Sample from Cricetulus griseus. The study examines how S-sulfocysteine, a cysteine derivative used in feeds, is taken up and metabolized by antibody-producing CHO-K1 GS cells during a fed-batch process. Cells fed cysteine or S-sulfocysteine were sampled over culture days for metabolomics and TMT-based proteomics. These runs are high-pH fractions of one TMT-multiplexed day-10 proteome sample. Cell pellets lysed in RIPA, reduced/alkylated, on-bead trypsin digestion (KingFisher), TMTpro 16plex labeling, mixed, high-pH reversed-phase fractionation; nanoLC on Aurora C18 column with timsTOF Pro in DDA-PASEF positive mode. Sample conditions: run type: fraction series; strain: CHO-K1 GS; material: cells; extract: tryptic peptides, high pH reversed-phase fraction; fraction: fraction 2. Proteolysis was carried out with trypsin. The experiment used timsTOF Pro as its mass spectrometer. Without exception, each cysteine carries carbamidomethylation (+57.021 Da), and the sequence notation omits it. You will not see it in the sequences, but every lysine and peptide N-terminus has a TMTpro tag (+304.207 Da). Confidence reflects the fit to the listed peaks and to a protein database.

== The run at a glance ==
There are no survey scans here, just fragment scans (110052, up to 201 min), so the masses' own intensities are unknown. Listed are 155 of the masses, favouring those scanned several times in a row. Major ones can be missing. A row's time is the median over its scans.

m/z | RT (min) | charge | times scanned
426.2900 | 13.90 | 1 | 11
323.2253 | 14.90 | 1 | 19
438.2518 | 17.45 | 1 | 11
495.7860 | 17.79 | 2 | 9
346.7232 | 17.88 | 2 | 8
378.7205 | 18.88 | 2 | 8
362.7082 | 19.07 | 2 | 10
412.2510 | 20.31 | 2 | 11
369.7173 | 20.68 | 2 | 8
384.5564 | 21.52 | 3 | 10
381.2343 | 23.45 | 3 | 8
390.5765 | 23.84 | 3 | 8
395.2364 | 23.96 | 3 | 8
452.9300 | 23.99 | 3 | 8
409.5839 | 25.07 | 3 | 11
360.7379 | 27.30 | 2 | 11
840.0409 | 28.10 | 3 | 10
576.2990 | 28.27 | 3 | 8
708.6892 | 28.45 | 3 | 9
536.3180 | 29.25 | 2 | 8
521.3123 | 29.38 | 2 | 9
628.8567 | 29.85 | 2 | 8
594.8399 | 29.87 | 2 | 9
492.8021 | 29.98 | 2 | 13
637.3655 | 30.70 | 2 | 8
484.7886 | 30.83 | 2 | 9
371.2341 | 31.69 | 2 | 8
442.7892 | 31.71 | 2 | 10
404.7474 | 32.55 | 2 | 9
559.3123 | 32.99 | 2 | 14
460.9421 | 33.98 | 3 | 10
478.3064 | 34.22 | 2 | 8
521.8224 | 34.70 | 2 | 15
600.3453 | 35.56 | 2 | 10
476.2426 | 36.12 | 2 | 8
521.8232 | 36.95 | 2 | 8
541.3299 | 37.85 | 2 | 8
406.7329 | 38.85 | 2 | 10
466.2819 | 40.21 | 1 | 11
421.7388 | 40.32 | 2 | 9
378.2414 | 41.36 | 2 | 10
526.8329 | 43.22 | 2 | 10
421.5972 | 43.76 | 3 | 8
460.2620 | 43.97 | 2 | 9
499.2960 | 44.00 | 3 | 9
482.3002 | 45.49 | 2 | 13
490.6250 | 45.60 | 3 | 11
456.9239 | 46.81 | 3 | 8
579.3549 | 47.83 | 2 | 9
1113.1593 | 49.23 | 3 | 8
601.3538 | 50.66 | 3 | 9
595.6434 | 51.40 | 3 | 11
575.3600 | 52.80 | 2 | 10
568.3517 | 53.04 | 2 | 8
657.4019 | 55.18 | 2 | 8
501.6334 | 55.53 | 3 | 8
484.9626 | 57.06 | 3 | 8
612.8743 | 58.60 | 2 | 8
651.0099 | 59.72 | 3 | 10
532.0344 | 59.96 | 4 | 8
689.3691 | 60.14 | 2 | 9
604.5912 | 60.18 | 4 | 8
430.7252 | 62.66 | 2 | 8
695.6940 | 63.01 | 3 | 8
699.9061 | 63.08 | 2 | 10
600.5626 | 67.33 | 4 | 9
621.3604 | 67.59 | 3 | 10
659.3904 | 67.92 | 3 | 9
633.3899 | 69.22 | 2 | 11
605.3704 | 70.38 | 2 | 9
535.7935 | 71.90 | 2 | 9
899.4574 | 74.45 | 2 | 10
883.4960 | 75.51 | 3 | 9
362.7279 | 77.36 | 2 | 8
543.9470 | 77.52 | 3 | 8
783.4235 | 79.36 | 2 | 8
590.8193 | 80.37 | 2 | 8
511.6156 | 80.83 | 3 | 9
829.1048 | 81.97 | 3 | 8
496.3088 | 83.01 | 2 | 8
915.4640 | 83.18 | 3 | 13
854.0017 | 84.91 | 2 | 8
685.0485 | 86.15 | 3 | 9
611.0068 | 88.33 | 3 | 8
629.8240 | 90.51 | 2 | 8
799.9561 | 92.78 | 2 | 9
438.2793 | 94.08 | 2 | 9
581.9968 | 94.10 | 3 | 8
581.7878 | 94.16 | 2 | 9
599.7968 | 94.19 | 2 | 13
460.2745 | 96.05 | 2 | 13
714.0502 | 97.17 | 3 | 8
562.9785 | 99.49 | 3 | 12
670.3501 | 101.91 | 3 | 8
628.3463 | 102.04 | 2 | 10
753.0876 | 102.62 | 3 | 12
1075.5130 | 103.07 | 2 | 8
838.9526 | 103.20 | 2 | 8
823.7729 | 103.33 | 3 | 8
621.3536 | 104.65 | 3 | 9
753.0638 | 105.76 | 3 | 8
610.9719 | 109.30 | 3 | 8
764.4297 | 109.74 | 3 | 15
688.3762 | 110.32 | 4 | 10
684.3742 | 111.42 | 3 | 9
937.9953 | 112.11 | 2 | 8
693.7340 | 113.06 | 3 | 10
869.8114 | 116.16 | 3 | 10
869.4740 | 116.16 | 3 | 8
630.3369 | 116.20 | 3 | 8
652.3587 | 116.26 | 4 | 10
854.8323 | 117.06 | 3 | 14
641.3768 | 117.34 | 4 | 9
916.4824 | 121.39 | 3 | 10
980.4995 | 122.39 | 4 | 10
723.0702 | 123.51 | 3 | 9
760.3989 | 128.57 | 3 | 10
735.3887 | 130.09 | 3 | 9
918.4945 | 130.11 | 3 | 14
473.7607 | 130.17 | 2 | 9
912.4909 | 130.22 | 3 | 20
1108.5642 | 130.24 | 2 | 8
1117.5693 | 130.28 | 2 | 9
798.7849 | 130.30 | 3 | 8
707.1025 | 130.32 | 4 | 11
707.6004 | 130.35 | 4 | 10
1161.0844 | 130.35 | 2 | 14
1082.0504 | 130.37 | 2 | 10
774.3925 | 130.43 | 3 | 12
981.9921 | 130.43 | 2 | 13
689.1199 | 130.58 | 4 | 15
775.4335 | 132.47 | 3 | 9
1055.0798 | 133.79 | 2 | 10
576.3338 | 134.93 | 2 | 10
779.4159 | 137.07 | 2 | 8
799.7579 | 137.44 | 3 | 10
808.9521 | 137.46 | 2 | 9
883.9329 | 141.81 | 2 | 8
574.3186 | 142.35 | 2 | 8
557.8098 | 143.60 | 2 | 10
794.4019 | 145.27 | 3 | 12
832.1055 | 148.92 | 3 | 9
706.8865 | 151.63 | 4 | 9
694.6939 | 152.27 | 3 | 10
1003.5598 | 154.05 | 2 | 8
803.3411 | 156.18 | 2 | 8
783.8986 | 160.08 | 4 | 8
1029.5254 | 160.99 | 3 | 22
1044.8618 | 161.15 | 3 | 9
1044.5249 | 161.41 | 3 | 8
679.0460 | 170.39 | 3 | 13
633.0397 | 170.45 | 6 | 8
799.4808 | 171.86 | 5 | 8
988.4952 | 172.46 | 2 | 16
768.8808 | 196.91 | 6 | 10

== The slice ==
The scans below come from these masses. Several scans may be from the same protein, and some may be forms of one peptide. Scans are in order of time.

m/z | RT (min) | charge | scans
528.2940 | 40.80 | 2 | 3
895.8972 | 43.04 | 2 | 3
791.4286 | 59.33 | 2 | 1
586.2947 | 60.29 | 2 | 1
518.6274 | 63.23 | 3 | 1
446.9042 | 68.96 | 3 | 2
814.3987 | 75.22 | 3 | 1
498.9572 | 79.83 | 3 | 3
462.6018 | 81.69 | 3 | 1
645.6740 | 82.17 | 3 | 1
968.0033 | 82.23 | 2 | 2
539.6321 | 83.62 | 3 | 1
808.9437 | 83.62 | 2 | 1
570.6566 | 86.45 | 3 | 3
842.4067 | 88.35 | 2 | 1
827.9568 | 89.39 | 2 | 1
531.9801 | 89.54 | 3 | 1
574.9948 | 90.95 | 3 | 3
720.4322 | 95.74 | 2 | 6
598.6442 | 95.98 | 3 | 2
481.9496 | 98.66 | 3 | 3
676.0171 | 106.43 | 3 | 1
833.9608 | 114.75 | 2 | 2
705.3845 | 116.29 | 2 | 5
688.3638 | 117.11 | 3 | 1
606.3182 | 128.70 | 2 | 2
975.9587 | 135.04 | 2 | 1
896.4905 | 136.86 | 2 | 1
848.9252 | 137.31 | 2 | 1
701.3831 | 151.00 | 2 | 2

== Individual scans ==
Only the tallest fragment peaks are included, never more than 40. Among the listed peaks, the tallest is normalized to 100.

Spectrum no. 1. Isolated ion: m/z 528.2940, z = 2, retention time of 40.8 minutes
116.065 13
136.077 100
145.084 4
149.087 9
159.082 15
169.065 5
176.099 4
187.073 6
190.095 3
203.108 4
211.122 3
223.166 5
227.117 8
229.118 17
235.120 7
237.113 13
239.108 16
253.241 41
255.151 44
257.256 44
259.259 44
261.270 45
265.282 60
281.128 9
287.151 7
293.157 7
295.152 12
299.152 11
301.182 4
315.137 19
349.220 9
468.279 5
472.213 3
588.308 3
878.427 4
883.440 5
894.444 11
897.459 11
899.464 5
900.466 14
Fragment annotation:
136.077,imm. Y
468.279,b1+
472.213,y5-NH3+
588.308,y6+
ID: YVGEGAR, low
Protein: 26S proteasome regulatory subunit 7 (Psmc2, A0A8C2MQN7), if the peptide is right

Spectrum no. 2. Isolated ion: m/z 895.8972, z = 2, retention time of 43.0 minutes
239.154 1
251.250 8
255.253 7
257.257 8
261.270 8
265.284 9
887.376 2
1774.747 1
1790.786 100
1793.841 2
Fragment annotation:
887.376,prec-NH3++
1790.786,prec+
ID: CDNSQFQCTNGR, low
Protein: Very low-density lipoprotein receptor (LOC100767645, A0A8C2M292), if the peptide is right

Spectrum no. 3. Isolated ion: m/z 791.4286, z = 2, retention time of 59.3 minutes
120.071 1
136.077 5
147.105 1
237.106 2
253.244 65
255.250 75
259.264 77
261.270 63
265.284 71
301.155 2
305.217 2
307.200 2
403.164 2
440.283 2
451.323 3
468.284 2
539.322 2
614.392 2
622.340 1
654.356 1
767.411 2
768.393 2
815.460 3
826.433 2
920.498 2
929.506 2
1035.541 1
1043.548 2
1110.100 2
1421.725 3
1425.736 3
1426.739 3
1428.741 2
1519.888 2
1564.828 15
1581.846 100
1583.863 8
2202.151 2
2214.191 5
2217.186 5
Fragment annotation:
136.077,imm. Y
305.217,intact tag
440.283,a1+
451.323,y1+
468.284,b1+
539.322,b2+
614.392,y2+
767.411,b4+
815.460,y4+
929.506,y5+
1043.548,y6+
ID: YANNSNYK, high
Protein: Mago homolog, exon junction complex core component (Magoh, G3GTN1)

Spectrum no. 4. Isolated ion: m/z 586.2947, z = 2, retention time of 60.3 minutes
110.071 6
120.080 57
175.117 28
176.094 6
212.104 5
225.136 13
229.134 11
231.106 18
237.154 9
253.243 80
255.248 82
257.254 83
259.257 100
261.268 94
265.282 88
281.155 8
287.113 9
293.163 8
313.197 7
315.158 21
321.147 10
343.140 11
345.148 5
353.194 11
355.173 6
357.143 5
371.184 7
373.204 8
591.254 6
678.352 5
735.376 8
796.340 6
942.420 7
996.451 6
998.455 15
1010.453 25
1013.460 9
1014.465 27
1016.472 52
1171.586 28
Fragment annotation:
120.080,imm. F
175.117,y1+
591.254,y5-NH3+
678.352,b4+
735.376,b5+
796.340,y7+
1171.586,prec+
ID: AGMNGFDR, high
Protein: Very low-density lipoprotein receptor (LOC100767645, A0A8C2M292)

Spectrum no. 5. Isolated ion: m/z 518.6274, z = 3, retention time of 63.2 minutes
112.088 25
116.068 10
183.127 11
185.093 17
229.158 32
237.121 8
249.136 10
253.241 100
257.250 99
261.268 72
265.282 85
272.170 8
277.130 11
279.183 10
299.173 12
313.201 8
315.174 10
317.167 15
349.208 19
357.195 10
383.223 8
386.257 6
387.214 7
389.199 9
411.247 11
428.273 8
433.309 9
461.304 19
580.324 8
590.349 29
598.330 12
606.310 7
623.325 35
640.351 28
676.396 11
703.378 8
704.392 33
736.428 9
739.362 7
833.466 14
Fragment annotation:
112.088,imm. R-NH3
272.170,y2+
411.247,y3-NH3+
428.273,y3+
433.309,a2+
461.304,b2+
590.349,b3+
623.325,y5-NH3+
640.351,y5+
676.396,a4+
704.392,b4+
833.466,y7-NH3+
ID: GVENPLPDRPR, very high
Protein: Serine/threonine-protein kinase PLK (Plk1, G3IN30)

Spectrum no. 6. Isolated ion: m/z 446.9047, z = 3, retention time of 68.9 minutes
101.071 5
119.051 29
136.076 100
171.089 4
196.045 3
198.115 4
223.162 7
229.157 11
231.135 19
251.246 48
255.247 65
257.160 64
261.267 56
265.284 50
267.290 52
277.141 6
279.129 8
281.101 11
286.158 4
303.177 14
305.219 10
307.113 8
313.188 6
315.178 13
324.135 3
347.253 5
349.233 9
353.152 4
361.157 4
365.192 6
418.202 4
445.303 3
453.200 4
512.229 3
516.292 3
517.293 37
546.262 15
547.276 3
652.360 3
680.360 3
Fragment annotation:
101.071,imm. Q
136.076,imm. Y
303.177,y2+
418.202,y3+
517.293,b2+
546.262,y5+
652.360,a3+
680.360,b3+
ID: PDYLGADQR, very high
Protein: 26S proteasome regulatory subunit 7 (Psmc2, A0A8C2MQN7)

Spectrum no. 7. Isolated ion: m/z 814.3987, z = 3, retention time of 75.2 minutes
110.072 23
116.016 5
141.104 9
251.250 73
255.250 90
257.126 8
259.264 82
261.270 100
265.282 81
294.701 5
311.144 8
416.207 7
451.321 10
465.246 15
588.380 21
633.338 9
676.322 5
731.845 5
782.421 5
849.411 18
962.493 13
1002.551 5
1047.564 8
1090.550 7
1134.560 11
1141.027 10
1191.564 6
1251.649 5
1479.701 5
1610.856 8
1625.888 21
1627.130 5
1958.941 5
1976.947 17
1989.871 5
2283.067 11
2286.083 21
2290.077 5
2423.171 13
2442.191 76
Fragment annotation:
110.072,imm. H
451.321,y1+
465.246,b1+
588.380,y2+
633.338,b3+
676.322,y9++
731.845,y10-NH3++
849.411,b5+
962.493,b6+
1047.564,y6+
1090.550,b7+
1479.701,y10+
1958.941,y15-H2O+
1976.947,y15+
ID: CPASEIQCGSGECIHK, very high
Protein: Very low-density lipoprotein receptor (LOC100767645, A0A8C2M292)

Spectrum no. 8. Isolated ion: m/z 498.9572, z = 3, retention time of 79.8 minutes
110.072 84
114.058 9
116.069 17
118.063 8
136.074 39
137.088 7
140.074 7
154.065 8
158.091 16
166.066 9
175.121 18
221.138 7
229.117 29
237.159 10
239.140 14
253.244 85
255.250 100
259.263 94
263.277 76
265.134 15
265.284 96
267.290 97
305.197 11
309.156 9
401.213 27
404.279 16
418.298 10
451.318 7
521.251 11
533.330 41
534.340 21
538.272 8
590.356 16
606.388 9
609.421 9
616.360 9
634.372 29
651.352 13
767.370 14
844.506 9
Fragment annotation:
110.072,imm. H
158.091,y1-NH3+
175.121,y1+
401.213,y3+
404.279,b1+
521.251,y4-NH3+
533.330,b2+
538.272,y4+
606.388,a3+
616.360,b3-H2O+
634.372,b3+
651.352,y5+
844.506,b5+
ID: VETPLLHPER, very high
Protein: 26S proteasome regulatory subunit 7 (Psmc2, A0A8C2MQN7)

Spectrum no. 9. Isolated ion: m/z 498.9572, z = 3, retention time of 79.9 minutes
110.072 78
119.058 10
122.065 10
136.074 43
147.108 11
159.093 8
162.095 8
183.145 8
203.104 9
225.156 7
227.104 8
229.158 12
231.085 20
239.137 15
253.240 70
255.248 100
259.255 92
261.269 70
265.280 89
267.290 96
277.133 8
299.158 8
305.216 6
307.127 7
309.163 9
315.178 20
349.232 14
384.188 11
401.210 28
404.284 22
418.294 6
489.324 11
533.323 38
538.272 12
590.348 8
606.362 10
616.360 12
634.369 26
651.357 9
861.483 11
Same precursor as scan 8 and at about the same time. Recurring here: that scan's b1+, b2+, b3+, y3+, y4+ and y5+.
Fragment annotation:
110.072,imm. H
384.188,y3-NH3+
401.210,y3+
404.284,b1+
533.323,b2+
538.272,y4+
616.360,b3-H2O+
634.369,b3+
651.357,y5+
861.483,y7+
ID: VETPLLHPER, very high
Protein: 26S proteasome regulatory subunit 7 (Psmc2, A0A8C2MQN7)

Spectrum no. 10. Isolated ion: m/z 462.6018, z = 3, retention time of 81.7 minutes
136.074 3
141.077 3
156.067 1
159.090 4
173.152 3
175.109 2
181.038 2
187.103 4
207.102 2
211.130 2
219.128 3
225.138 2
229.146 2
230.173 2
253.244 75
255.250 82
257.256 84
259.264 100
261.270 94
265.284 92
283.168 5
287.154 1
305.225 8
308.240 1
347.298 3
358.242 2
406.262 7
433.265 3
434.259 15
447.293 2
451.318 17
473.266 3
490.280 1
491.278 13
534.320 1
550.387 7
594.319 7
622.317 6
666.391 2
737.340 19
Fragment annotation:
406.262,a1+
434.259,b1+
451.318,y1+
473.266,b2-H2O+
491.278,b2+
550.387,y2+
594.319,a3+
622.317,b3+
737.340,b4+
ID: EGMDVVK, high
Protein: Peptidyl-prolyl cis-trans isomerase (Ppif, G3HHA7)

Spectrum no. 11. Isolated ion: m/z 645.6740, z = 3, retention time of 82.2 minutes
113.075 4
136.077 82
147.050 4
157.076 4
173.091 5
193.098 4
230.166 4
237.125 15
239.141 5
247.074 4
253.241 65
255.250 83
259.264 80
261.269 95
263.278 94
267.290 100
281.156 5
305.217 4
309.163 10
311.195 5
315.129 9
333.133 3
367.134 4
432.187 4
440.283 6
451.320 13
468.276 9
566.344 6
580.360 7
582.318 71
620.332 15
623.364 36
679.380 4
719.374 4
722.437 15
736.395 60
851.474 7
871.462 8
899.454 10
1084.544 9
Fragment annotation:
136.077,imm. Y
315.129,internal NAE
432.187,internal NPGY
440.283,a1+
451.320,y1+
468.276,b1+
566.344,y2+
582.318,b2+
623.364,y3+
679.380,b3+
719.374,b4-NH3+
722.437,y4+
736.395,b4+
851.474,y5+
871.462,a5+
899.454,b5+
1084.544,b7+
ID: YNPGYNAEVGDK, very high
Protein: NADH dehydrogenase [ubiquinone] 1 alpha subcomplex subunit 10, mitochondrial (I79_005285, G3H4S4)

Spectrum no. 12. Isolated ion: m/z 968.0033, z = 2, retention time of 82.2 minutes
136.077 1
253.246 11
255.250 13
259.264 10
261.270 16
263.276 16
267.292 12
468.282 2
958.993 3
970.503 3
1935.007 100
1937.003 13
Fragment annotation:
136.077,imm. Y
468.282,b1+
958.993,prec-H2O++
1935.007,prec+
ID: YNPGYNAEVGDK, low
Protein: NADH dehydrogenase [ubiquinone] 1 alpha subcomplex subunit 10, mitochondrial (I79_005285, G3H4S4), if the peptide is right

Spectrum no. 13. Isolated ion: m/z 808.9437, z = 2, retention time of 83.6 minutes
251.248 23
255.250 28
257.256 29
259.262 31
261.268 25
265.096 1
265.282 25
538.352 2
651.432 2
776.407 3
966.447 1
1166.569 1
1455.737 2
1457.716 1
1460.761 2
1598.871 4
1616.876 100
Fragment annotation:
538.352,y2+
651.432,y3+
966.447,b6+
1166.569,b8+
1616.876,prec+
ID: SGECIDISK, high
Protein: Very low-density lipoprotein receptor (LOC100767645, A0A8C2M292)

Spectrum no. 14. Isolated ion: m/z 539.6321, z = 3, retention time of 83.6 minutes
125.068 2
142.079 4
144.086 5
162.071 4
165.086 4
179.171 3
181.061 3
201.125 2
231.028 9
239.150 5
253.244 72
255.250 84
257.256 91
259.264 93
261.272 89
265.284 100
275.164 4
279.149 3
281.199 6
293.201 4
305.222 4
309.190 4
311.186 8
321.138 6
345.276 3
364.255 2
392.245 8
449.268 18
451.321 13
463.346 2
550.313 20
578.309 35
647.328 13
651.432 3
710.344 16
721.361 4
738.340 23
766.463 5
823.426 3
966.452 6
Fragment annotation:
364.255,a1+
392.245,b1+
449.268,b2+
451.321,y1+
550.313,a3+
578.309,b3+
651.432,y3+
710.344,a4+
738.340,b4+
766.463,y4+
966.452,b6+
ID: SGECIDISK, very high
Protein: Very low-density lipoprotein receptor (LOC100767645, A0A8C2M292)

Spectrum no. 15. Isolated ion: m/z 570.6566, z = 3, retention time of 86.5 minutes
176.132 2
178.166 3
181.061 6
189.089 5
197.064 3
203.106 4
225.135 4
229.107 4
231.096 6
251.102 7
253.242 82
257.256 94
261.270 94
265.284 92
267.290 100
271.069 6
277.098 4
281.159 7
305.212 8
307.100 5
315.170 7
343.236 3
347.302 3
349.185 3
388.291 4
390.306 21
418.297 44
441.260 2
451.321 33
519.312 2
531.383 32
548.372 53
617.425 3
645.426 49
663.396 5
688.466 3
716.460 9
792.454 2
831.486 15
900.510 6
Fragment annotation:
305.212,intact tag
390.306,a1+
418.297,b1+
451.321,y1+
531.383,b2+
548.372,y2+
617.425,a3+
645.426,b3+
663.396,y3+
688.466,a4+
716.460,b4+
831.486,b5+
900.510,b6-H2O+
ID: IINADSEDPK, very high
Protein: 26S proteasome regulatory subunit 7 (Psmc2, A0A8C2MQN7)

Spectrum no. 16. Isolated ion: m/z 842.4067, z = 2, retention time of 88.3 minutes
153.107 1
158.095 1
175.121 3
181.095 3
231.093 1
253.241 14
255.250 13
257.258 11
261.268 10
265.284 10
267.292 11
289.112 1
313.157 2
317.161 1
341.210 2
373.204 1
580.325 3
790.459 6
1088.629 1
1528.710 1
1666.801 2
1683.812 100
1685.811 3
Fragment annotation:
158.095,y1-NH3+
175.121,y1+
1683.812,prec+
ID: CLNICVGESGDR, low
Protein: Elongin-A (Rpl11, A0A8C2MP66), if the peptide is right

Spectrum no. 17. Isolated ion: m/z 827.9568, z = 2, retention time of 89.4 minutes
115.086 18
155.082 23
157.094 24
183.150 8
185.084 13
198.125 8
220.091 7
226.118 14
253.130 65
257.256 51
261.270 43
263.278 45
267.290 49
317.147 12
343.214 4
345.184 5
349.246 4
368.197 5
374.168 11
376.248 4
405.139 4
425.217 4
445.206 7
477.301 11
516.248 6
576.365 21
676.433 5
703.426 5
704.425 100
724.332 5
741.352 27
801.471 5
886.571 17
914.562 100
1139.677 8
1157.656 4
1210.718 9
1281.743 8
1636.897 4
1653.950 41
Fragment annotation:
155.082,internal GP
198.125,internal QP-CO
220.091,y2+
226.118,internal QP
317.147,y3+
374.168,y4+
376.248,b1+
425.217,internal PQAAG
445.206,y5+
477.301,b2+
516.248,y6+
576.365,b3+
676.433,a4+
704.425,b4+
724.332,y8-NH3+
741.352,y8+
801.471,b5+
886.571,a6+
914.562,b6+
1139.677,b8+
1210.718,b9+
1281.743,b10+
ID: ATVQPLPQAAGPSN, very high
Protein: AP2-associated protein kinase 1 (Aak1, A0A9J7GFS3)

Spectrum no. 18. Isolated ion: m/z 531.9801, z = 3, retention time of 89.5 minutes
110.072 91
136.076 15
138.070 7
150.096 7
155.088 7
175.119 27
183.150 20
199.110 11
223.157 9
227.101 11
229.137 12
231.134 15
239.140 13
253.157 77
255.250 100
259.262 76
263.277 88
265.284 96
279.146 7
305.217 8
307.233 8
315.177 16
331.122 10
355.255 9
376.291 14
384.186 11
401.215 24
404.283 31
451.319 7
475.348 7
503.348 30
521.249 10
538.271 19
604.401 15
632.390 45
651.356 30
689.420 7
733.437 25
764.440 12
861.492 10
Against scan 8, this peptide measures about 99.07 Da heavier. Shared peaks include scan 8's b1+, y1+, y3+, y4+ and y5+. Moved by the same mass: scan 8's b2+ to 632.390 (b3+ here), b3+ to 733.437 (b4+ here).
Fragment annotation:
110.072,imm. H
175.119,y1+
376.291,a1+
384.186,y3-NH3+
401.215,y3+
404.283,b1+
475.348,a2+
503.348,b2+
521.249,y4-NH3+
538.271,y4+
604.401,a3+
632.390,b3+
651.356,y5+
733.437,b4+
764.440,y6+
861.492,y7+
ID: VVETPLLHPER, very high
Protein: 26S proteasome regulatory subunit 7 (Psmc2, A0A8C2MQN7)

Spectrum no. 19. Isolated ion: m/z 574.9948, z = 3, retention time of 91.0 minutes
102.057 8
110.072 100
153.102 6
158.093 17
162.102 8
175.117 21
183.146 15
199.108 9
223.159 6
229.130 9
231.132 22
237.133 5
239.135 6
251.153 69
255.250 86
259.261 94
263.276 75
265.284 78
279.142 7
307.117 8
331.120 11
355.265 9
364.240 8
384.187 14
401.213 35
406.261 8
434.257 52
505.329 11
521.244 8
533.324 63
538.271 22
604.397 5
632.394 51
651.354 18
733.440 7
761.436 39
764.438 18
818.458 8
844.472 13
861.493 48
Compared with scan 18, the neutral mass is about 129.04 Da heavier. Recurring here: scan 18's y1+, y3+, y4+, y5+, y6+ and y7+. Moved by the same mass: that scan's b1+ to 533.324 (b2+ here), b2+ to 632.394 (b3+ here), b3+ to 761.436 (b4+ here).
Fragment annotation:
110.072,imm. H
158.093,y1-NH3+
175.117,y1+
199.108,internal TP
384.187,y3-NH3+
401.213,y3+
406.261,a1+
434.257,b1+
505.329,a2+
521.244,y4-NH3+
533.324,b2+
538.271,y4+
604.397,a3+
632.394,b3+
651.354,y5+
733.440,a4+
761.436,b4+
764.438,y6+
844.472,b5-H2O+
861.493,y7+
ID: EVVETPLLHPER, very high
Protein: 26S proteasome regulatory subunit 7 (Psmc2, A0A8C2MQN7)

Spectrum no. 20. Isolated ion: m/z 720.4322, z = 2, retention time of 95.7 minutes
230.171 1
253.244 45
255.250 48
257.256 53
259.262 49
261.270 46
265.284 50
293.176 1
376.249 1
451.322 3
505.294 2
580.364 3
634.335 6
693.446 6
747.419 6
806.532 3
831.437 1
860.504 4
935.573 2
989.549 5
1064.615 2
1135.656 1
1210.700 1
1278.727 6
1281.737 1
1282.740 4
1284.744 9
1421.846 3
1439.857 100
Fragment annotation:
376.249,b1+
451.322,y1+
505.294,b2+
580.364,y2+
634.335,b3+
693.446,y3+
747.419,b4+
806.532,y4+
860.504,b5+
935.573,y5+
989.549,b6+
1064.615,y6+
1439.857,prec+
ID: AEEILEK, high
Protein: Elongin-A (Rpl11, A0A8C2MP66)

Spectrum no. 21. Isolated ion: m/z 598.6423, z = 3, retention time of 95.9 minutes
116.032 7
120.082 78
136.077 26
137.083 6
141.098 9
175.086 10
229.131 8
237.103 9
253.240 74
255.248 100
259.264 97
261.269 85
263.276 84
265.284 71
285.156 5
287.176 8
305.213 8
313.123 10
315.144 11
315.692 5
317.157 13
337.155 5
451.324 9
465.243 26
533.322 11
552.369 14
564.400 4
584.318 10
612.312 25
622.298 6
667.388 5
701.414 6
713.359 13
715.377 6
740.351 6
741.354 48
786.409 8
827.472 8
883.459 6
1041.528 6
Fragment annotation:
120.082,imm. F
305.213,intact tag
451.324,y1+
465.243,b1+
552.369,y2+
584.318,a2+
612.312,b2+
667.388,y3+
713.359,a3+
741.354,b3+
ID: CFEISDADTK, very high
Protein: Serine/threonine-protein kinase PLK (Plk1, G3IN30)

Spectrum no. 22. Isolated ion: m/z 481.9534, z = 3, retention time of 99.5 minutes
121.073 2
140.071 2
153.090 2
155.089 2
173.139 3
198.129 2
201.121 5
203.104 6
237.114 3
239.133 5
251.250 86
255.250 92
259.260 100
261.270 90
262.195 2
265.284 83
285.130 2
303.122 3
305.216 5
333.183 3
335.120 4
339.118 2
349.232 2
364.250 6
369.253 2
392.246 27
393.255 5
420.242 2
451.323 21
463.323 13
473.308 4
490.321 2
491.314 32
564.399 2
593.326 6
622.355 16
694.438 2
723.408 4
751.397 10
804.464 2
Fragment annotation:
305.216,intact tag
364.250,a1+
392.246,b1+
451.323,y1+
463.323,a2+
473.308,b2-H2O+
491.314,b2+
564.399,y2+
622.355,b3+
751.397,b4+
ID: SVMEELK, very high
Protein: Mago homolog, exon junction complex core component (Magoh, G3GTN1)

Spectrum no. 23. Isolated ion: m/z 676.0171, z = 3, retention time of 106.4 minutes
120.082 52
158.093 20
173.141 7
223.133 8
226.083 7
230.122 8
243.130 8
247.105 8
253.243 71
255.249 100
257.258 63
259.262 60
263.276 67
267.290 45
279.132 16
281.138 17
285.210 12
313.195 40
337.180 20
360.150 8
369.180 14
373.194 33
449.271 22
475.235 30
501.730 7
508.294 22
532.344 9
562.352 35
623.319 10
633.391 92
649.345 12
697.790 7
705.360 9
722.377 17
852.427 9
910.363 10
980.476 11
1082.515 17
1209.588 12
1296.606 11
Fragment annotation:
120.082,imm. F
158.093,y1-NH3+
449.271,b2+
508.294,y4+
562.352,b3+
623.319,y5+
633.391,b4+
705.360,y6-NH3+
722.377,y6+
980.476,y8+
1209.588,y10+
1296.606,y11+
ID: GSLAPSQTEEVDVFSR, very high
Protein: AP2-associated protein kinase 1 (Aak1, A0A9J7GFS3)

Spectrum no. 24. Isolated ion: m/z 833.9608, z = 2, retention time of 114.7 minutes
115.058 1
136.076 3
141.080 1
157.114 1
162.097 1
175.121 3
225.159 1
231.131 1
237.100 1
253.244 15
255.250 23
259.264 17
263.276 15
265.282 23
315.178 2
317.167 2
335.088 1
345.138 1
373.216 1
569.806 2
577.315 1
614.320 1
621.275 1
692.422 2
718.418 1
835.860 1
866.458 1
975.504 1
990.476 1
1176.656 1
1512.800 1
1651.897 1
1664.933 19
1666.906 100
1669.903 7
Fragment annotation: no ion series assigned
ID: unidentified

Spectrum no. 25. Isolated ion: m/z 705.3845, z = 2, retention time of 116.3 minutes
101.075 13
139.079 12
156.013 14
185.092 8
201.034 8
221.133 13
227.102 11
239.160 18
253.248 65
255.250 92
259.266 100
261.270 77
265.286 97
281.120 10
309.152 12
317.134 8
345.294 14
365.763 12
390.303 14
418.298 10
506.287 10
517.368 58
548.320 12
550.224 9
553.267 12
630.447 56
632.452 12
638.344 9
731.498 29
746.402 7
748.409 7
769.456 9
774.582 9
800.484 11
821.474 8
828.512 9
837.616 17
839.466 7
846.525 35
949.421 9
Fragment annotation:
390.303,a1+
418.298,b1+
517.368,b2+
630.447,b3+
731.498,b4+
828.512,b5-H2O+
846.525,b5+
ID: IVITDCGQLS, very high
Protein: Peptidyl-prolyl cis-trans isomerase (Ppif, G3HHA7)

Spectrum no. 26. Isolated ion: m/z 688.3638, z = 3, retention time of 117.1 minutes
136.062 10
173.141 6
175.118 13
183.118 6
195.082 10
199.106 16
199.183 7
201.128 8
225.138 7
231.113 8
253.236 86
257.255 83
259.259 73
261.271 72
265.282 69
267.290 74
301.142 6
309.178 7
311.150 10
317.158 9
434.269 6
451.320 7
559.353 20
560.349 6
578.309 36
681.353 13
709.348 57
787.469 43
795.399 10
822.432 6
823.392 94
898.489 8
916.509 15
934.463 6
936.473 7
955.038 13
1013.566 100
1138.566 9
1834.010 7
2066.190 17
Fragment annotation:
175.118,y1+
559.353,y5+
578.309,b3+
681.353,a4+
709.348,b4+
787.469,y7+
795.399,a5+
823.392,b5+
898.489,y8-H2O+
916.509,y8+
936.473,b6+
1013.566,y9+
ID: ESGMNLNPEVEGTLIR, very high
Protein: Ribosome-recycling factor, mitochondrial (Mrrf, A0A9J7GAW3)

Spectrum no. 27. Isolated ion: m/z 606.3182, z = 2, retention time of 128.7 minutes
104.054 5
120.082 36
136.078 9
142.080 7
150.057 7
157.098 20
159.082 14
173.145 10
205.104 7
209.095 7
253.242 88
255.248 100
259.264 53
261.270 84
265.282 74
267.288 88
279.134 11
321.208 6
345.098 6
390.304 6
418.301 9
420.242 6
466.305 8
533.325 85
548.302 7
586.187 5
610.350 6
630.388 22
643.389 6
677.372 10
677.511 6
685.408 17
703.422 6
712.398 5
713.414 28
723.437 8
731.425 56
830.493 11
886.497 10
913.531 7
Fragment annotation:
104.054,imm. M
150.057,y1+
390.304,a1+
418.301,b1+
533.325,b2+
630.388,b3+
713.414,b4-H2O+
731.425,b4+
830.493,b5+
913.531,b6-H2O+
ID: IDPTVTMM, very high
Protein: 26S proteasome regulatory subunit 7 (Psmc2, A0A8C2MQN7)

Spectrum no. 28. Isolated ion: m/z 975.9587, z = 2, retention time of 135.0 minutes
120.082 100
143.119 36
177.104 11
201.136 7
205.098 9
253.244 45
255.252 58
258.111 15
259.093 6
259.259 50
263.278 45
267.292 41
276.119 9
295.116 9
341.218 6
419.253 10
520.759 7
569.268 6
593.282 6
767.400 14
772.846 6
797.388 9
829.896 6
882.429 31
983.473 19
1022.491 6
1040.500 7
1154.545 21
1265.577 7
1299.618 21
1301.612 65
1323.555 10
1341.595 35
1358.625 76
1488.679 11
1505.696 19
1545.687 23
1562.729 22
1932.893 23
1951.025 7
Fragment annotation:
120.082,imm. F
177.104,internal FG-CO
205.098,internal FG
258.111,y2-H2O+
259.093,y2-NH3+
276.119,y2+
419.253,b1+
593.282,y5+
767.400,b4+
797.388,y7+
882.429,b5+
983.473,b6+
1022.491,b7-H2O+
1040.500,b7+
1154.545,b8+
1301.612,b9+
1341.595,b10-NH3+
1358.625,b10+
1488.679,b11-NH3+
1505.696,b11+
1545.687,b12-NH3+
1562.729,b12+
ID: NNFSDTGNFGFGIQE, very high
Protein: Elongin-A (Rpl11, A0A8C2MP66)

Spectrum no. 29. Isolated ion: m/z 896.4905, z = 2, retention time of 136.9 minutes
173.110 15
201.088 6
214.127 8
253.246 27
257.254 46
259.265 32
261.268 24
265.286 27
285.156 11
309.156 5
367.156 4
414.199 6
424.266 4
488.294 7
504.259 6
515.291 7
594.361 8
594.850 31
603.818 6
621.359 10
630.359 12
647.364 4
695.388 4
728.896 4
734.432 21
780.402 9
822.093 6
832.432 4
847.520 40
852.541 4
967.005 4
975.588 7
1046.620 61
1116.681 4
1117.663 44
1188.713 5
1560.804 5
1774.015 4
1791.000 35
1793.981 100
Fragment annotation:
285.156,internal AAAA
621.359,b3+
734.432,b4+
847.520,b5+
975.588,b6+
1046.620,b7+
1117.663,b8+
1188.713,b9+
ID: STQLLQAAAAEASLN, very high
Protein: AP2-associated protein kinase 1 (Aak1, A0A9J7GFS3)

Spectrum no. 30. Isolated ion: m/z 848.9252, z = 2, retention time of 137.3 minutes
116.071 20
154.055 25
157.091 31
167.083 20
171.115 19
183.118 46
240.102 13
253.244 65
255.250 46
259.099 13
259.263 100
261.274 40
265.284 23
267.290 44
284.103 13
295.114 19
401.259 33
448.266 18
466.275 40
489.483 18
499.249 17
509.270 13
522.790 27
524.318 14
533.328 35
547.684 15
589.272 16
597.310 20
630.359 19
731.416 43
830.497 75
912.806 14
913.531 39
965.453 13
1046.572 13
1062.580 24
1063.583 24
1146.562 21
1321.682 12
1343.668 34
Against scan 27, this peptide measures about 485.21 Da heavier. The peaks in common include that scan's b2+, b4+ and b5+.
Fragment annotation:
533.328,b2+
731.416,b4+
830.497,b5+
913.531,b6-H2O+
1062.580,b7+
1063.583,b7+ isotope
1321.682,b9+
ID: IDPTVTMMQVEE, moderate
Protein: 26S proteasome regulatory subunit 7 (Psmc2, A0A8C2MQN7), if the peptide is right

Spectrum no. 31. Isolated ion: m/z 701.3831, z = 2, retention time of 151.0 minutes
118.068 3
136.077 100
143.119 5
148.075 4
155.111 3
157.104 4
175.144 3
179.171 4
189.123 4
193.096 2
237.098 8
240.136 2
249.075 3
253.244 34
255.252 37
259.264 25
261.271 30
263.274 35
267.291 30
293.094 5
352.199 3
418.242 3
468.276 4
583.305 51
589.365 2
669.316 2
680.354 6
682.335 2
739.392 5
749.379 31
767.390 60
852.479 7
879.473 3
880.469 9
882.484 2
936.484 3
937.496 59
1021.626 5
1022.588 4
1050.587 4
Fragment annotation:
136.077,imm. Y
189.123,y2+
468.276,b1+
583.305,b2+
680.354,b3+
739.392,a4+
749.379,b4-H2O+
767.390,b4+
852.479,a5+
880.469,b5+
937.496,b6+
1022.588,a7+
1050.587,b7+
ID: YDPSIGIYGL, very high
Protein: Elongin-A (Rpl11, A0A8C2MP66)

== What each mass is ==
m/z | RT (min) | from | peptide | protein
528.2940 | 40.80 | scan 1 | YVGEGAR (uncertain) | Psmc2, if the peptide is right
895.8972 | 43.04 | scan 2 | CDNSQFQCTNGR (uncertain) | Very low-density lipoprotein receptor (A0A8C2M292), if the peptide is right
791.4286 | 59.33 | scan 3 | YANNSNYK | Magoh
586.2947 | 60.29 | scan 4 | AGMNGFDR | Very low-density lipoprotein receptor (A0A8C2M292)
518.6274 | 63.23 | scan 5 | GVENPLPDRPR | Plk1
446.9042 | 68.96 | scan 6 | PDYLGADQR | Psmc2
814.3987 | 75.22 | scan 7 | CPASEIQCGSGECIHK | Very low-density lipoprotein receptor (A0A8C2M292)
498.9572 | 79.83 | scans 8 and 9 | VETPLLHPER | Psmc2
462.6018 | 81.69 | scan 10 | EGMDVVK | Ppif
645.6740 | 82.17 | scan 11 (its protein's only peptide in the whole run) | YNPGYNAEVGDK | NADH dehydrogenase [ubiquinone] 1 alpha subcomplex subunit 10, mitochondrial (G3H4S4) (rests on one peptide)
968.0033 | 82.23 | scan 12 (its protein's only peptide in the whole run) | YNPGYNAEVGDK (uncertain) | NADH dehydrogenase [ubiquinone] 1 alpha subcomplex subunit 10, mitochondrial (G3H4S4), if the peptide is right (rests on one peptide)
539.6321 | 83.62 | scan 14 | SGECIDISK | Very low-density lipoprotein receptor (A0A8C2M292)
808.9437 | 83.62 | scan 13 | SGECIDISK | Very low-density lipoprotein receptor (A0A8C2M292)
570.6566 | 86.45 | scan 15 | IINADSEDPK | Psmc2
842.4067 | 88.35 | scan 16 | CLNICVGESGDR (uncertain) | Rpl11, if the peptide is right
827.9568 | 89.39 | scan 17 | ATVQPLPQAAGPSN | Aak1
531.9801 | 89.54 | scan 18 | VVETPLLHPER | Psmc2
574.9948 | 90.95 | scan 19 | EVVETPLLHPER | Psmc2
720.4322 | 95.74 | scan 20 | AEEILEK | Rpl11
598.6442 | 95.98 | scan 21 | CFEISDADTK | Plk1
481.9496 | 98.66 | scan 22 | SVMEELK | Magoh
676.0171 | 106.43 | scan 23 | GSLAPSQTEEVDVFSR | Aak1
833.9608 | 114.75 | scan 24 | unknown | -
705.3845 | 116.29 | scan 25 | IVITDCGQLS | Ppif
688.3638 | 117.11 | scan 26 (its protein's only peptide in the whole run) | ESGMNLNPEVEGTLIR | Mrrf (rests on one peptide)
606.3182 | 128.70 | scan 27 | IDPTVTMM | Psmc2
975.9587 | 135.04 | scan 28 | NNFSDTGNFGFGIQE | Rpl11
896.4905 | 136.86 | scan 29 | STQLLQAAAAEASLN | Aak1
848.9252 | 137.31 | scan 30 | IDPTVTMMQVEE (uncertain) | Psmc2, if the peptide is right
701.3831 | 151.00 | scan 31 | YDPSIGIYGL | Rpl11

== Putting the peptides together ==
- Scans 3 and 22: 2 peptides of Mago homolog, exon junction complex core component (Magoh, G3GTN1). These scans cover residues 34-41 and 55-61 of its 146 residues.
- Scans 4, 7, 13 and 14: 3 peptides of Very low-density lipoprotein receptor (LOC100767645, A0A8C2M292). These scans cover residues 239-254, 328-336 and 584-591 of its 873 residues. Scan 2 may belong here too.
- Scans 5 and 21: 2 peptides of Serine/threonine-protein kinase PLK (Plk1, G3IN30). These scans cover residues 65-74 and 344-354 of its 602 residues.
- Scans 6, 8, 9, 15, 18, 19 and 27: 6 peptides of 26S proteasome regulatory subunit 7 (Psmc2, A0A8C2MQN7). These scans cover residues 2-10, 101-110, 157-164 and 189-200 of its 433 residues. Scans 1 and 30 may belong here too.
- Scans 10 and 25: 2 peptides of Peptidyl-prolyl cis-trans isomerase (Ppif, G3HHA7). These scans cover residues 175-181 and 197-206 of its 206 residues.
- Scans 17, 23 and 29: 3 peptides of AP2-associated protein kinase 1 (Aak1, A0A9J7GFS3). These scans cover residues 394-407, 648-662 and 1032-1047 of its 1232 residues.
- Scans 20, 28 and 31: 3 peptides of Elongin-A (Rpl11, A0A8C2MP66). These scans cover residues 79-85, 97-111 and 119-128 of its 882 residues. Scan 16 may belong here too.